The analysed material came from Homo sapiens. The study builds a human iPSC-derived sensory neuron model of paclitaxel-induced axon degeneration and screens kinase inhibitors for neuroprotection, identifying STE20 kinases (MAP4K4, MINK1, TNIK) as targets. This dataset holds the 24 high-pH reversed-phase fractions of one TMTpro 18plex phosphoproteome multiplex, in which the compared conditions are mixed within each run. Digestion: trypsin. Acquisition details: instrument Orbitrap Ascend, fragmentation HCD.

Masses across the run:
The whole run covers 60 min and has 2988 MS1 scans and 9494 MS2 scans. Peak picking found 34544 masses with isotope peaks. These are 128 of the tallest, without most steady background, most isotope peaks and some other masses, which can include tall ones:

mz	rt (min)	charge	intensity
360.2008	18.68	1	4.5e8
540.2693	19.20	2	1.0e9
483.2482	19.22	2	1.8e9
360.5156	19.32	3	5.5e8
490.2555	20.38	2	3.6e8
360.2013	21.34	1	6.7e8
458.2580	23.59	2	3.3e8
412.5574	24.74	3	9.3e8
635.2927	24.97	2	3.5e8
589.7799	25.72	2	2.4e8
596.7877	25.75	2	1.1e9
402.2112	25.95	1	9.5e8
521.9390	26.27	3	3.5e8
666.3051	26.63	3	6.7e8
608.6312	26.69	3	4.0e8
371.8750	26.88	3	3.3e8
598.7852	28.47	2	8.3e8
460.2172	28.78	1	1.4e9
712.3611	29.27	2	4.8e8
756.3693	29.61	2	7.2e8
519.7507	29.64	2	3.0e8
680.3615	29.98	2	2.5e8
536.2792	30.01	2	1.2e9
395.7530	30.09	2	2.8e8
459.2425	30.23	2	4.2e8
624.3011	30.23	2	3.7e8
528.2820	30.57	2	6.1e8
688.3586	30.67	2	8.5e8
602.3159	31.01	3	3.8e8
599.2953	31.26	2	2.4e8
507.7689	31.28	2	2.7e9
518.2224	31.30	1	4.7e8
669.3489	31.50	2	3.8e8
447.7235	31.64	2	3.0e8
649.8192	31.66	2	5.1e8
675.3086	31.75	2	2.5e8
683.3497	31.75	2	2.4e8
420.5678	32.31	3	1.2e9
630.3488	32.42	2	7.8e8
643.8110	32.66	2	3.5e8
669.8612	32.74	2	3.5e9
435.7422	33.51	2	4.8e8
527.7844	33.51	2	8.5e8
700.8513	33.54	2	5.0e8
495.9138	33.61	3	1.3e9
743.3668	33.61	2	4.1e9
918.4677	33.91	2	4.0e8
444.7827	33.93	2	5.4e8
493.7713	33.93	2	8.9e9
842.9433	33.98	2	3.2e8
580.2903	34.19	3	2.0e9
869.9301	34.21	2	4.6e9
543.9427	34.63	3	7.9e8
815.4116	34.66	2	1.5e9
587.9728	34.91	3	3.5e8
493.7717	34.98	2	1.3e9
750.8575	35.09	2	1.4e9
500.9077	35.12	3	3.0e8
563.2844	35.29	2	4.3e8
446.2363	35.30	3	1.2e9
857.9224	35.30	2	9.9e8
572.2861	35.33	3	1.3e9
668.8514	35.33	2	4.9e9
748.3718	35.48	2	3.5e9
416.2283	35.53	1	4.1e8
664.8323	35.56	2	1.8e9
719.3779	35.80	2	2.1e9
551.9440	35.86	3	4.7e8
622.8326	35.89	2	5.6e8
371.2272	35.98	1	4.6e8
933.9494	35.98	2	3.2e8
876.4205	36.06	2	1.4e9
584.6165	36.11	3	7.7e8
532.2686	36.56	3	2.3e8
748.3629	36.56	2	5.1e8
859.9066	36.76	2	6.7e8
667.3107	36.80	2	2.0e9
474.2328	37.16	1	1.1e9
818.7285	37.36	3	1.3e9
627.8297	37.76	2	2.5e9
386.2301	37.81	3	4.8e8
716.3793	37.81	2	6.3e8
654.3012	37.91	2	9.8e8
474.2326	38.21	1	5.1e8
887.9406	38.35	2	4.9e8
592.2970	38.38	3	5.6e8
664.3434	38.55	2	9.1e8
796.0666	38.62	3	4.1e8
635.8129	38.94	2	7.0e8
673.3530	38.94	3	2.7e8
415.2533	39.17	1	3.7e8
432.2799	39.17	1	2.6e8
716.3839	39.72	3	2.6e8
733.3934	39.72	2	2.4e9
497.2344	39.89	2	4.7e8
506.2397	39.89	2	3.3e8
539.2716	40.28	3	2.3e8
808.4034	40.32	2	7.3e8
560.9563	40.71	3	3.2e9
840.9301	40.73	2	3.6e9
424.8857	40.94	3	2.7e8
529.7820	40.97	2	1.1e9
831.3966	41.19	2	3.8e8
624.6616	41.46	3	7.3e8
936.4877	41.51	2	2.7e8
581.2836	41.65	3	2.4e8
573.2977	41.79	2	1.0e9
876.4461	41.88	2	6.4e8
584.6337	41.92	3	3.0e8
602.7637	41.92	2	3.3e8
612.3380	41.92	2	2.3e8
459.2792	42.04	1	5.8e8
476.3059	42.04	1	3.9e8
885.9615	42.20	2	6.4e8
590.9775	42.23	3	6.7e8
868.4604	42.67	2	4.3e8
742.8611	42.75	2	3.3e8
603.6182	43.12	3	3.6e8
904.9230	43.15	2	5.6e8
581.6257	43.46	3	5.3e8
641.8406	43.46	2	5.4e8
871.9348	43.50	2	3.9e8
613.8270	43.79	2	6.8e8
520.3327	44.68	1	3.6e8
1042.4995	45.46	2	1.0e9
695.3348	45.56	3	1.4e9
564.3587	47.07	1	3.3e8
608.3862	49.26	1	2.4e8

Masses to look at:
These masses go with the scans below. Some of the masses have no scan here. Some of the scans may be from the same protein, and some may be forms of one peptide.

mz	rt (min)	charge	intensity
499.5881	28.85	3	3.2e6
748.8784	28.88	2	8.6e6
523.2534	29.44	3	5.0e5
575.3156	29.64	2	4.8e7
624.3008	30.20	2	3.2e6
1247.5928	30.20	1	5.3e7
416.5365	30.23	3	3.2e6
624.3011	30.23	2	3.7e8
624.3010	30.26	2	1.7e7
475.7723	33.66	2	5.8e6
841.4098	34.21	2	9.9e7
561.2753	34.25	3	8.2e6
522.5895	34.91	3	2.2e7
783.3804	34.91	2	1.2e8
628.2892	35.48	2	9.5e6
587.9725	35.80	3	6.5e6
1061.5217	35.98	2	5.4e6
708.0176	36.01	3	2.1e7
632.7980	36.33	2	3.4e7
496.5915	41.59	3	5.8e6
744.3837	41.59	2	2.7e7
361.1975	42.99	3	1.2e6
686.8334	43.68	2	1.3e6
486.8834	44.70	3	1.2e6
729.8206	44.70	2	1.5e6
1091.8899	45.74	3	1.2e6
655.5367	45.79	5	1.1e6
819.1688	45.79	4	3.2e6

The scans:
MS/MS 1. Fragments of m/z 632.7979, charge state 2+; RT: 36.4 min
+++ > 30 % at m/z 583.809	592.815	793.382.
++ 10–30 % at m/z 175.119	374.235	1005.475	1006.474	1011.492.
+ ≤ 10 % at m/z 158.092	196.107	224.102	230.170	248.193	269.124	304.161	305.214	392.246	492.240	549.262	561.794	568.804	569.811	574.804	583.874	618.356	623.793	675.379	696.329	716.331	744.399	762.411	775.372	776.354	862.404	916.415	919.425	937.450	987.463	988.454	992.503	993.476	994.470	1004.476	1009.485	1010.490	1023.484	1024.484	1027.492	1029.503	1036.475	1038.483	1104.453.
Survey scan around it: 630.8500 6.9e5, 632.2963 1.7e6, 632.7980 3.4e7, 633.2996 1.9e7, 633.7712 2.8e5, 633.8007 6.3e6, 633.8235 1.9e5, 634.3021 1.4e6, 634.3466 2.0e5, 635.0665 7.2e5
Labelled peaks:
175.12  y1
304.16  y2
492.24  y4
549.26  y5
696.33  y6
793.38  y7
716.33  b3
158.09  y1-17
775.37  y7-18
776.35  y7-17
618.36  b3-98
675.38  b4-98
762.41  b5-98
992.50  b7-98
583.81  precursor-98^2
623.79  precursor-18^2
305.21  intact tag
Suggested sequence: (tmtpro)-S(ph)PFGSTER
Confidence: 0.99
Other contenders: none close
From: Male-specific lethal 1 homolog (MSL1, Q68DK7)

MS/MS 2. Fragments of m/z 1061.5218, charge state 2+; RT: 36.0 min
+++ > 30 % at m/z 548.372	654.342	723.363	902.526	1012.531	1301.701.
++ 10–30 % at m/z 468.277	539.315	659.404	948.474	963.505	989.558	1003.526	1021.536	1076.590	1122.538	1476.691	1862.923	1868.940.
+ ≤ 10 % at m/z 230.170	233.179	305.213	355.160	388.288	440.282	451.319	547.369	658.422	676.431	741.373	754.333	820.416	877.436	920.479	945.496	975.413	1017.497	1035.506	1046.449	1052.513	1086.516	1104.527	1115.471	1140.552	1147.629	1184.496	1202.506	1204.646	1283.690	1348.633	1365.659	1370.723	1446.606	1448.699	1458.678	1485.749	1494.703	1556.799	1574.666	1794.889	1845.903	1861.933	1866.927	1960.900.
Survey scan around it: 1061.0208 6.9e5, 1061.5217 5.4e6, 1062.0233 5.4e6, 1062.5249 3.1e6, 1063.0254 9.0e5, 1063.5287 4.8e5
Labelled peaks:
451.32  y1
548.37  y2
676.43  y3
902.53  y5
989.56  y6
1076.59  y7
1147.63  y8
1204.65  y9
1301.70  y10
468.28  b1
539.32  b2
654.34  b3
975.41  b6
1046.45  b7
1446.61  b11
1574.67  b12
658.42  y3-18
659.40  y3-17
1283.69  y10-18
1370.72  y11-98
1485.75  y12-98
1556.80  y13-98
723.36  b4-98
820.42  b5-98
877.44  b6-98
948.47  b7-98
1035.51  b8-98
1115.47  b8-18
1122.54  b9-98
1202.51  b9-18
1348.63  b11-98
1476.69  b12-98
440.28  a1
1012.53  precursor-98^2
1052.51  precursor-18^2
355.16  internal PEQ
305.21  intact tag
Suggested sequence: (tmtpro)-YADS(ph)PGASSPEQPK(tmtpro)
Confidence: 0.99
Other contenders: none close
From: ETS-related transcription factor Elf-1 (ELF1, P32519)

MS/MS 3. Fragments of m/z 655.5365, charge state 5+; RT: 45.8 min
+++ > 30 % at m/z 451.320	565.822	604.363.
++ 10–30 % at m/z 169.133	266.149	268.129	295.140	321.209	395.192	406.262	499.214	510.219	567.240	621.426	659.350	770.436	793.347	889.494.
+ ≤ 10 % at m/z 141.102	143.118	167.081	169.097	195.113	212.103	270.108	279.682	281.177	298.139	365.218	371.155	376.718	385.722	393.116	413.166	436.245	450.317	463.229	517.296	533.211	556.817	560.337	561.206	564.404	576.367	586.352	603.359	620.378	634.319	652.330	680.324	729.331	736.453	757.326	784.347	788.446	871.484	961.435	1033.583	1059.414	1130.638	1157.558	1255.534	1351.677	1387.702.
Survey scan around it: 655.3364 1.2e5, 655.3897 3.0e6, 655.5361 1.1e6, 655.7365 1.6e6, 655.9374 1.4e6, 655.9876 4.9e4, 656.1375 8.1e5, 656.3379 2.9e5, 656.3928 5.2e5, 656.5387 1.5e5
Labelled peaks:
451.32  y1
564.40  y2
621.43  y3
736.45  y4
1033.58  y7
517.30  y7^2
1130.64  y8
565.82  y8^2
406.26  b1
604.36  b3
788.45  b5
889.49  b6
1387.70  b11
556.82  y8-18^2
586.35  b3-18
770.44  b5-18
871.48  b6-18
576.37  a3
141.10  internal PA-28
169.10  internal PA
195.11  internal PP
212.10  internal PN
266.15  internal PAP
270.11  internal PGD
298.14  internal PAE
365.22  internal PAPV
371.16  internal TPGD
393.12  internal PNT(ph)
395.19  internal PPAE
413.17  internal PAED
499.21  internal PGDTQ
510.22  internal PPAED
561.21  internal PNT(ph)PA
567.24  internal PPAEDG
Suggested sequence: (tmtpro)-TPTPSTPGDTQPNT(ph)PAPVPPAEDGIK(tmtpro)
Confidence: 0.85
Other contenders: none close
From: Chromodomain-helicase-DNA-binding protein 4 (CHD4, Q14839)

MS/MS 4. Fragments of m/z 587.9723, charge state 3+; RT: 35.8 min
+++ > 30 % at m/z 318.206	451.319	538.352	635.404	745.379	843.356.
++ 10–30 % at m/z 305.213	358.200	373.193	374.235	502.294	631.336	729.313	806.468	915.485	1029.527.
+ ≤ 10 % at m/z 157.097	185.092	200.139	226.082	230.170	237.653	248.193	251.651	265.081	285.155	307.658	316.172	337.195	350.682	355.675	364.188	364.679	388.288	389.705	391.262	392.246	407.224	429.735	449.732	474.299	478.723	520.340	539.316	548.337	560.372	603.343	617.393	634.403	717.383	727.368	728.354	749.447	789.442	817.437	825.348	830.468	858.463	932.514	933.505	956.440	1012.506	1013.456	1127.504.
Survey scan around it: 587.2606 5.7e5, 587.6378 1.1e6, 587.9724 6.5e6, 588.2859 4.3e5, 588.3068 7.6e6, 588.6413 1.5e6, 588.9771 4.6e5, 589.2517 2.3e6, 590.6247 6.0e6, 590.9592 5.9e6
Labelled peaks:
451.32  y1
538.35  y2
635.40  y3
318.21  y3^2
749.45  y4
806.47  y5
729.31  b3
843.36  b4
956.44  b5
1013.46  b6
1127.50  b7
520.34  y2-18
617.39  y3-18
789.44  y5-17
502.29  b2-98
631.34  b3-98
745.38  b4-98
825.35  b4-18
858.46  b5-98
915.49  b6-98
1029.53  b7-98
157.10  internal PS-28
185.09  internal PS
285.16  internal NLG
305.21  intact tag
Suggested sequence: (tmtpro)-S(ph)QENLGNPSK(tmtpro)
Confidence: 0.99
Other contenders: none close
From: Protein FAM234A (FAM234A, Q9H0X4)

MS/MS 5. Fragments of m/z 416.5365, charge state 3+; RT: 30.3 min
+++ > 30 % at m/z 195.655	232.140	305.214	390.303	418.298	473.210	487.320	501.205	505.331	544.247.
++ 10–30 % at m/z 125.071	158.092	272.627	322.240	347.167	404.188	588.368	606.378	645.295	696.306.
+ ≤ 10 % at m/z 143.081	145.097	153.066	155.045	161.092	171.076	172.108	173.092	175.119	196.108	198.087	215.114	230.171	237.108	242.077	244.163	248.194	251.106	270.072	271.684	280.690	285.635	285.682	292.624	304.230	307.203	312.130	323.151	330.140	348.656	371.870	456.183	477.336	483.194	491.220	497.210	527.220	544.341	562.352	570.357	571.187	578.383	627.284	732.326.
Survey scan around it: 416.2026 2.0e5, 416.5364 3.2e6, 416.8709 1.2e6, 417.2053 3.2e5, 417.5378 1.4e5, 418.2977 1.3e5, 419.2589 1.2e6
Labelled peaks:
175.12  y1
232.14  y2
347.17  y3
404.19  y4
571.19  y5
418.30  b1
505.33  b2
606.38  b3
158.09  y1-17
215.11  y2-17
330.14  y3-17
473.21  y5-98
237.11  y5-98^2
544.25  y6-98
272.63  y6-98^2
645.30  y7-98
323.15  y7-98^2
732.33  y8-98
487.32  b2-18
588.37  b3-18
390.30  a1
477.34  a2
578.38  a3
145.10  internal TA-28
173.09  internal TA
305.21  intact tag
Suggested sequence: (tmtpro)-ISTAS(ph)GDGR
Confidence: 0.99
Other contenders: none close
From: Guanine nucleotide-binding protein G(s) subunit alpha isoforms short (GNAS, P63092)

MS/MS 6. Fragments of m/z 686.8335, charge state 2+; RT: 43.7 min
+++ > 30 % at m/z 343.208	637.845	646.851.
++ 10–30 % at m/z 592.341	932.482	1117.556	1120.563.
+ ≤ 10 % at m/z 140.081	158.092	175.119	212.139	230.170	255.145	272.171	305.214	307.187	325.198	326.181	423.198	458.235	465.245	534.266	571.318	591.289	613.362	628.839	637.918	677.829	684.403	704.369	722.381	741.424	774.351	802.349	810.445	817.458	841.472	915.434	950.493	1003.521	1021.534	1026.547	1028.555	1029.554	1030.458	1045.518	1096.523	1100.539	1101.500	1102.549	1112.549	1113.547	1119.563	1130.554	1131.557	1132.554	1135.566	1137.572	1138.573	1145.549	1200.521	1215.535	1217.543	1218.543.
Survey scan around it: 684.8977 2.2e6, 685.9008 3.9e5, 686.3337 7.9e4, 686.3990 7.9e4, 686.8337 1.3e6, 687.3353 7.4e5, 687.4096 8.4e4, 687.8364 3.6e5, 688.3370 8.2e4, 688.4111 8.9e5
Labelled peaks:
175.12  y1
272.17  y2
343.21  y3
458.24  y4
571.32  y5
684.40  y6
741.42  y7
465.25  b1
802.35  b4
915.43  b5
1030.46  b6
1101.50  b7
158.09  y1-17
255.15  y2-17
325.20  y3-18
326.18  y3-17
810.45  y8-98
534.27  b2-98
591.29  b3-98
704.37  b4-98
817.46  b5-98
932.48  b6-98
1003.52  b7-98
774.35  a4
637.85  precursor-98^2
677.83  precursor-18^2
305.21  intact tag
Suggested sequence: (tmtpro)-C(cam)S(ph)GLLDAPR
Confidence: 0.99
Other contenders: none close
From: Microtubule-associated serine/threonine-protein kinase 2 (MAST2, Q6P0Q8)

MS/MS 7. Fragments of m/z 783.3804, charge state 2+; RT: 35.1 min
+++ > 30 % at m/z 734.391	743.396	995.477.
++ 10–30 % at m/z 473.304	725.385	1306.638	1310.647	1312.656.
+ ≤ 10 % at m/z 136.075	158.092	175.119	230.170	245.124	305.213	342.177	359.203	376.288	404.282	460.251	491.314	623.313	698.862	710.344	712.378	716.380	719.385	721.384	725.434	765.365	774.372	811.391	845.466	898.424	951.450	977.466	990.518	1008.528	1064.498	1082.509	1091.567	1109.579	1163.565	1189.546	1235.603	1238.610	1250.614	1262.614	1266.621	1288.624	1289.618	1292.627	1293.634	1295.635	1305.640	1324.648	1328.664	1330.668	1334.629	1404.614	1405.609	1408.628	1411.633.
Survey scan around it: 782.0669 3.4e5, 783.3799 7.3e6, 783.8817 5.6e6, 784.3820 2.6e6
Labelled peaks:
175.12  y1
359.20  y3
460.25  y4
623.31  y5
710.34  y6
811.39  y7
898.42  y8
995.48  y9
404.28  b1
158.09  y1-17
245.12  y2-17
342.18  y3-17
977.47  y9-18
1064.50  y10-98
473.30  b2-98
845.47  b6-98
1008.53  b7-98
1109.58  b8-98
1189.55  b8-18
376.29  a1
734.39  precursor-98^2
774.37  precursor-18^2
136.08  imm Y
305.21  intact tag
Suggested sequence: (tmtpro)-VS(ph)PSTSYTPSR
Confidence: 0.99
Other contenders: none close
From: Mini-chromosome maintenance complex-binding protein (MCMBP, Q9BTE3)

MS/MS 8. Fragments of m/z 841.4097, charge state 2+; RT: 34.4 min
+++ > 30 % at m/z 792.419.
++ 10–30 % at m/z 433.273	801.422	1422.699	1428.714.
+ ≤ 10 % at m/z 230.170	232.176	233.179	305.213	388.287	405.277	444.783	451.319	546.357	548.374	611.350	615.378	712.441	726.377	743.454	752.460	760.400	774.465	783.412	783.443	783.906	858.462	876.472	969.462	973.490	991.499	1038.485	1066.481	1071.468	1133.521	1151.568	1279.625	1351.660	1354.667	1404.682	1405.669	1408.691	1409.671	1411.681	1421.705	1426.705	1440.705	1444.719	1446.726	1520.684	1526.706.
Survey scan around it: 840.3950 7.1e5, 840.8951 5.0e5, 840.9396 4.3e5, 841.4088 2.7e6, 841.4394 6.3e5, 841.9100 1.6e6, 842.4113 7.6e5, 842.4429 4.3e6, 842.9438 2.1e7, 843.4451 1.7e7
Labelled peaks:
451.32  y1
611.35  y2
726.38  y3
969.46  y5
433.27  b1
546.36  b2
1071.47  b6
1038.49  y6-98
1151.57  y7-98
615.38  b3-98
858.46  b5-98
973.49  b6-98
1133.52  b7-98
405.28  a1
792.42  precursor-98^2
305.21  intact tag
Suggested sequence: (tmtpro)-QLS(ph)QDDC(cam)K(tmtpro)
Confidence: 0.99
Other contenders: none close
From: Microtubule-associated serine/threonine-protein kinase 2 (MAST2, Q6P0Q8)

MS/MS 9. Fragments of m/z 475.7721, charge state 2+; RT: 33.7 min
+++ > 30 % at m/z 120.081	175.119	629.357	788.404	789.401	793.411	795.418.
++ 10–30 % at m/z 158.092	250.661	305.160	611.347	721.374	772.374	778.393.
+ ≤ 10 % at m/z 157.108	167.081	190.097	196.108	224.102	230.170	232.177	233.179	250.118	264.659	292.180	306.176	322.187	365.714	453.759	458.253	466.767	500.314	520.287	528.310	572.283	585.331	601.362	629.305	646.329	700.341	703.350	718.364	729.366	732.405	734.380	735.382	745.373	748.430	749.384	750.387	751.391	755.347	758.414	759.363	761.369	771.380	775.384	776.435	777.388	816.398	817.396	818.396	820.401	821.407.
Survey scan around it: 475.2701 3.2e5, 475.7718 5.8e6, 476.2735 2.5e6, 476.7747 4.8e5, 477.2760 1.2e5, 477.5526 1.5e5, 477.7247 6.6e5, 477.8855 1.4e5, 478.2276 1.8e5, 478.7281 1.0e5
Labelled peaks: nothing assigned
Suggested sequence: not identified

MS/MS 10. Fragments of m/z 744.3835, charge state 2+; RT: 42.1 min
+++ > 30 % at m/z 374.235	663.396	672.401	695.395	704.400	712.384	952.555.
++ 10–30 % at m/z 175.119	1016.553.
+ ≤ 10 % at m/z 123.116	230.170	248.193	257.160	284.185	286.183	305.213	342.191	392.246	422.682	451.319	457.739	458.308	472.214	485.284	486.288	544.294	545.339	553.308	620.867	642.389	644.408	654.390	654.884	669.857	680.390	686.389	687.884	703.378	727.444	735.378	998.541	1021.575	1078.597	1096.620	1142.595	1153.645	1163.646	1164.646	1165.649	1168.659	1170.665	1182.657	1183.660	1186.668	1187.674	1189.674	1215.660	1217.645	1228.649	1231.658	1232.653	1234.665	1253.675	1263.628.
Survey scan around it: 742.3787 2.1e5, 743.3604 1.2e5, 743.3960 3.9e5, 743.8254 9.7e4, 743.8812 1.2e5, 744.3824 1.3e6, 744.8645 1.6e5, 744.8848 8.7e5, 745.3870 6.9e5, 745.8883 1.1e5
Labelled peaks:
175.12  y1
458.31  y4
545.34  y5
644.41  y6
1016.55  y9
472.21  b1
257.16  y2-17
727.44  y7-64
952.56  y9-64
998.54  y9-18
1215.66  b9-98
695.40  precursor-98^2
712.38  precursor-64^2
735.38  precursor-18^2
305.21  intact tag
Suggested sequence: (tmtpro)-S(ph)PQM(ox)VSAIVR
Confidence: 0.99
Other contenders: none close
From: Catenin beta-1 (CTNNB1, P35222)

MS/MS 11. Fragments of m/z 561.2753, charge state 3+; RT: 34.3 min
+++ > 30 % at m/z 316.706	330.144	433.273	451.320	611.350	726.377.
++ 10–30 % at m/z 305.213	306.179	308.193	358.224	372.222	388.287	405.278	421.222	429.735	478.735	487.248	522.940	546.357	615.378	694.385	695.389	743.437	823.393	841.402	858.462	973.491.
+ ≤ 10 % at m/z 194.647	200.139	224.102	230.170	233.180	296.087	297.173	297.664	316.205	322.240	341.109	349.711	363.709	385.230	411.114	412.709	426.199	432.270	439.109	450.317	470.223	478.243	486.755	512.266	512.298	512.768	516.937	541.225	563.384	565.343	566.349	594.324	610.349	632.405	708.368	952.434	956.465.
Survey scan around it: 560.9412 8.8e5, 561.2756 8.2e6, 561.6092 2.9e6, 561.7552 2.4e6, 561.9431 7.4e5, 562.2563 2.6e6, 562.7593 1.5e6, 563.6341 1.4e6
Same neutral mass as scan 8, at another charge and at about the same time. Shared peaks include scan 8's b1, b2, y1, y2 and y3.
Labelled peaks:
451.32  y1
611.35  y2
306.18  y2^2
726.38  y3
433.27  b1
546.36  b2
594.32  y2-17
297.66  y2-17^2
708.37  y3-18
823.39  y4-18
952.43  y5-17
615.38  b3-98
743.44  b4-98
858.46  b5-98
973.49  b6-98
405.28  a1
305.21  intact tag
Suggested sequence: (tmtpro)-QLS(ph)QDDC(cam)K(tmtpro)
Confidence: 0.99
Other contenders: none close
From: Microtubule-associated serine/threonine-protein kinase 2 (MAST2, Q6P0Q8)

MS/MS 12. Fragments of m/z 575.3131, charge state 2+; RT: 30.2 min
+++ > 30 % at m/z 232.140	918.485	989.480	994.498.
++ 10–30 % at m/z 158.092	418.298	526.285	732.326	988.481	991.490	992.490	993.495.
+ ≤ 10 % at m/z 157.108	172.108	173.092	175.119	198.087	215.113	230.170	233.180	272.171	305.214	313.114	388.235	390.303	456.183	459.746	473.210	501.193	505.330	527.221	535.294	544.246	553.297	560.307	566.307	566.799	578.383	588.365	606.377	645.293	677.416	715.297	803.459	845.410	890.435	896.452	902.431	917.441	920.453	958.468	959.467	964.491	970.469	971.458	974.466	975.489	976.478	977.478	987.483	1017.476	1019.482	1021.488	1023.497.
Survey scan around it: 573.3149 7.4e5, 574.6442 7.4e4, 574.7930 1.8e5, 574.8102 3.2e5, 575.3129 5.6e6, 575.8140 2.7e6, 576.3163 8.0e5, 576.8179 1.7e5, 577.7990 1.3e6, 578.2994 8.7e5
Relative to scan 5, the neutral mass is about 97.98 Da lighter. Recurring here: scan 5's b1, b2, b3, y1 and y2. Moved by the same mass: that scan's y5 to 473.21.
Labelled peaks:
175.12  y1
232.14  y2
473.21  y5
544.25  y6
645.29  y7
732.33  y8
418.30  b1
505.33  b2
606.38  b3
677.42  b4
803.46  b6
918.49  b7
157.11  y1-18
158.09  y1-17
215.11  y2-17
456.18  y5-17
527.22  y6-17
715.30  y8-17
588.37  b3-18
390.30  a1
578.38  a3
566.31  precursor-18^2
566.80  precursor-17^2
173.09  internal TA
198.09  internal AS(-h2o)G
313.11  internal AS(-h2o)GD
305.21  intact tag
Suggested sequence: (tmtpro)-ISTAS(-h2o)GDGR
Confidence: 0.85
Other contenders: none close
From: Guanine nucleotide-binding protein G(s) subunit alpha isoforms short (GNAS, P63092)

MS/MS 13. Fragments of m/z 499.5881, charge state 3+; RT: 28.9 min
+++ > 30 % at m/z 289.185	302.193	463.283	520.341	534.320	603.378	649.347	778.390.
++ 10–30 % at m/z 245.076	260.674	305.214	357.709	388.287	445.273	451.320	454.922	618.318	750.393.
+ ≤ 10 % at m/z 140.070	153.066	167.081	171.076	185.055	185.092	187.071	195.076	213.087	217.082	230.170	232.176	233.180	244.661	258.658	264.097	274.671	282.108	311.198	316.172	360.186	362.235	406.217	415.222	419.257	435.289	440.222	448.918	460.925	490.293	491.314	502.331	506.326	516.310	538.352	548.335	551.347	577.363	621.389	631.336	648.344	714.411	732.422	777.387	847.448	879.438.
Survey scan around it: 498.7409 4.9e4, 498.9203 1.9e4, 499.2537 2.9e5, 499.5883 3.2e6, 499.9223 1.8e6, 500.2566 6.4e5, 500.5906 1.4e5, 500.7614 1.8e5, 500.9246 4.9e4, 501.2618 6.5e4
Labelled peaks:
451.32  y1
618.32  y2
360.19  y3^2
362.24  b1
463.28  b2
534.32  b3
649.35  b4
778.39  b5
879.44  b6
520.34  y2-98
260.67  y2-98^2
621.39  y3-98
311.20  y3-98^2
445.27  b2-18
516.31  b3-18
631.34  b4-18
435.29  a2
506.33  a3
750.39  a5
187.07  internal AD
217.08  internal DE-28
245.08  internal DE
305.21  intact tag
Suggested sequence: (tmtpro)-GTADETS(ph)K(tmtpro)
Confidence: 0.99
Other contenders: none close
From: AP-2 complex subunit mu (AP2M1, Q96CW1)

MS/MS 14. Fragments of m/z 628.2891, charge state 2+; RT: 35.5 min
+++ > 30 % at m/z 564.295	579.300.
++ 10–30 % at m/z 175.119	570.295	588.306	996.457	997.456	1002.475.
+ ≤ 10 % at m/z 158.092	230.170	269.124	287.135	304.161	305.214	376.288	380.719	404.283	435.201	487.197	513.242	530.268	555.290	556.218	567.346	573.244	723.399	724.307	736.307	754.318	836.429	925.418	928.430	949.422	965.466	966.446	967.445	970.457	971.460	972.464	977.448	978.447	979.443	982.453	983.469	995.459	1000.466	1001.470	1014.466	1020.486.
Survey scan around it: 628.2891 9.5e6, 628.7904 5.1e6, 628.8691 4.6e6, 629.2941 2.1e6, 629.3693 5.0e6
Labelled peaks:
175.12  y1
304.16  y2
435.20  y3
404.28  b1
567.35  b2
158.09  y1-17
287.14  y2-17
754.32  y6-98
723.40  b4-98
376.29  a1
579.30  precursor-98^2
305.21  intact tag
Suggested sequence: (tmtpro)-VYSS(ph)MER
Confidence: 0.60
Other contenders: (tmtpro)-VYS(ph)SMER, 0.40
The peaks do not settle the modification site.
From: Microtubule-associated serine/threonine-protein kinase 2 (MAST2, Q6P0Q8)

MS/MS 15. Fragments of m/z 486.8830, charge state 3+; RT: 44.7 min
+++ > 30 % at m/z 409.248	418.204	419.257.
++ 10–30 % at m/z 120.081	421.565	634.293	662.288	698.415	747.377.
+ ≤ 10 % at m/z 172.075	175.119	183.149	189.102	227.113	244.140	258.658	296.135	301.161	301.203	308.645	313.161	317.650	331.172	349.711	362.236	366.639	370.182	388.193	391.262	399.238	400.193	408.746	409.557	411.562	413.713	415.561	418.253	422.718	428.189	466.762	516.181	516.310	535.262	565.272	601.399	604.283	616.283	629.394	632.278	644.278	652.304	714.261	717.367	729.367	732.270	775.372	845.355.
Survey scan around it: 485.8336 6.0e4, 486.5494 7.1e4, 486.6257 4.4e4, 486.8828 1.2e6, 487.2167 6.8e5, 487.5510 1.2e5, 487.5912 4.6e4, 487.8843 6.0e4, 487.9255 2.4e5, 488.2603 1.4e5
Labelled peaks:
175.12  y1
516.18  y4
362.24  b1
419.26  b2
516.31  b3
629.39  b4
244.14  y2-98
331.17  y3-98
418.20  y4-98
565.27  y5-98
732.27  y6-98
366.64  y6-98^2
845.36  y7-98
698.42  b5-98
391.26  a2
601.40  a4
120.08  imm F
Suggested sequence: (tmtpro)-GGPIS(ph)FSSS(ph)R
Confidence: 0.85
Other contenders: (tmtpro)-GGPIS(ph)FSS(ph)SR, 0.15
The peaks do not settle the modification site.
From: Myosin-10 (MYH10, P35580)

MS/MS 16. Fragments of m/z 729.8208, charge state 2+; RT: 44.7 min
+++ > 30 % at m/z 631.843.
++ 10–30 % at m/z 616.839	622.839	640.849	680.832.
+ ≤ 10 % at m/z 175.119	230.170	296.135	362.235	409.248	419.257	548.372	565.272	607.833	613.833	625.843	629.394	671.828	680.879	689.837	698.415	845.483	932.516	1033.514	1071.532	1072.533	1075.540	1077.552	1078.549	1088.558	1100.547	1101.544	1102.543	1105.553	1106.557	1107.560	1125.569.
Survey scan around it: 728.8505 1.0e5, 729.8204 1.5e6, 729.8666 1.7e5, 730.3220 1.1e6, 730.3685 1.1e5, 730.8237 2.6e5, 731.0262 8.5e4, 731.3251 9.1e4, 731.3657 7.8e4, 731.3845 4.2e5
Labelled peaks:
175.12  y1
362.24  b1
419.26  b2
629.39  b4
565.27  y5-98
698.42  b5-98
845.48  b6-98
932.52  b7-98
680.83  precursor-98^2
Suggested sequence: (tmtpro)-GGPIS(ph)FSS(ph)SR
Confidence: 0.45
Other contenders: (tmtpro)-GGPIS(ph)FSSS(ph)R, 0.40
The peaks do not settle the modification site.
From: Myosin-10 (MYH10, P35580)

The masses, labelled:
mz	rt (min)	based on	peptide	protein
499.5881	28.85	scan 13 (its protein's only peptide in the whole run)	(tmtpro)-GTADETS(ph)K(tmtpro)	AP2M1 (rests on one peptide)
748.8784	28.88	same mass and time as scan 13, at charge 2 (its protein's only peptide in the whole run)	(tmtpro)-GTADETS(ph)K(tmtpro)	AP2M1 (rests on one peptide)
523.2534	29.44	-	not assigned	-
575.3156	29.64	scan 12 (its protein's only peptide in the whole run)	(tmtpro)-ISTAS(-h2o)GDGR	GNAS (rests on one peptide)
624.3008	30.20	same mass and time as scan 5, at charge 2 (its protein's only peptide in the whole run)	(tmtpro)-ISTAS(ph)GDGR	GNAS (rests on one peptide)
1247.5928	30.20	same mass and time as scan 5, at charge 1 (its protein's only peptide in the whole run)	(tmtpro)-ISTAS(ph)GDGR	GNAS (rests on one peptide)
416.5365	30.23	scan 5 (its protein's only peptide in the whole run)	(tmtpro)-ISTAS(ph)GDGR	GNAS (rests on one peptide)
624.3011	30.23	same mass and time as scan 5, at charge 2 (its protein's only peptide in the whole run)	(tmtpro)-ISTAS(ph)GDGR	GNAS (rests on one peptide)
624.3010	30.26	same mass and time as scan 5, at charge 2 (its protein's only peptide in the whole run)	(tmtpro)-ISTAS(ph)GDGR	GNAS (rests on one peptide)
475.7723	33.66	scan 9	not assigned	-
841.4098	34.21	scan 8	(tmtpro)-QLS(ph)QDDC(cam)K(tmtpro)	MAST2
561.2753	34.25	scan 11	(tmtpro)-QLS(ph)QDDC(cam)K(tmtpro)	MAST2
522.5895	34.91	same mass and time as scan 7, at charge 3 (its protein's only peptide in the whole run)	(tmtpro)-VS(ph)PSTSYTPSR	MCMBP (rests on one peptide)
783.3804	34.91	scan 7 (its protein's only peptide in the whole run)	(tmtpro)-VS(ph)PSTSYTPSR	MCMBP (rests on one peptide)
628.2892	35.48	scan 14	(tmtpro)-VYSS(ph)MER (site uncertain)	MAST2
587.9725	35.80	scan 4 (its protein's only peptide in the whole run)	(tmtpro)-S(ph)QENLGNPSK(tmtpro)	FAM234A (rests on one peptide)
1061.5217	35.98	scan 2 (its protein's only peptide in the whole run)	(tmtpro)-YADS(ph)PGASSPEQPK(tmtpro)	ELF1 (rests on one peptide)
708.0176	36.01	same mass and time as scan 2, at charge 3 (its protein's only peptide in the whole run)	(tmtpro)-YADS(ph)PGASSPEQPK(tmtpro)	ELF1 (rests on one peptide)
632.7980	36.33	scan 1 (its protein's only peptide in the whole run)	(tmtpro)-S(ph)PFGSTER	MSL1 (rests on one peptide)
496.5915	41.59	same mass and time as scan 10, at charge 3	(tmtpro)-S(ph)PQM(ox)VSAIVR	CTNNB1
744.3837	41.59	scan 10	(tmtpro)-S(ph)PQM(ox)VSAIVR	CTNNB1
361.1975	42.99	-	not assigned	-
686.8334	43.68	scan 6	(tmtpro)-C(cam)S(ph)GLLDAPR	MAST2
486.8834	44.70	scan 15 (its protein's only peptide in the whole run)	(tmtpro)-GGPIS(ph)FSSS(ph)R (site uncertain)	MYH10 (rests on one peptide)
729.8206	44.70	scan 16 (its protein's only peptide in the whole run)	(tmtpro)-GGPIS(ph)FSS(ph)SR (site uncertain)	MYH10 (rests on one peptide)
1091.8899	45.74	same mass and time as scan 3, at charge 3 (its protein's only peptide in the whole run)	(tmtpro)-TPTPSTPGDTQPNT(ph)PAPVPPAEDGIK(tmtpro)	CHD4 (rests on one peptide)
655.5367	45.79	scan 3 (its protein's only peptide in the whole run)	(tmtpro)-TPTPSTPGDTQPNT(ph)PAPVPPAEDGIK(tmtpro)	CHD4 (rests on one peptide)
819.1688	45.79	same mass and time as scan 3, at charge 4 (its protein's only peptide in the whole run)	(tmtpro)-TPTPSTPGDTQPNT(ph)PAPVPPAEDGIK(tmtpro)	CHD4 (rests on one peptide)

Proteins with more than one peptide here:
- Scans 6, 8, 11 and 14: 3 peptides of Microtubule-associated serine/threonine-protein kinase 2 (MAST2, Q6P0Q8). These scans cover residues 90-97, 852-858 and 930-938 of its 1798 residues.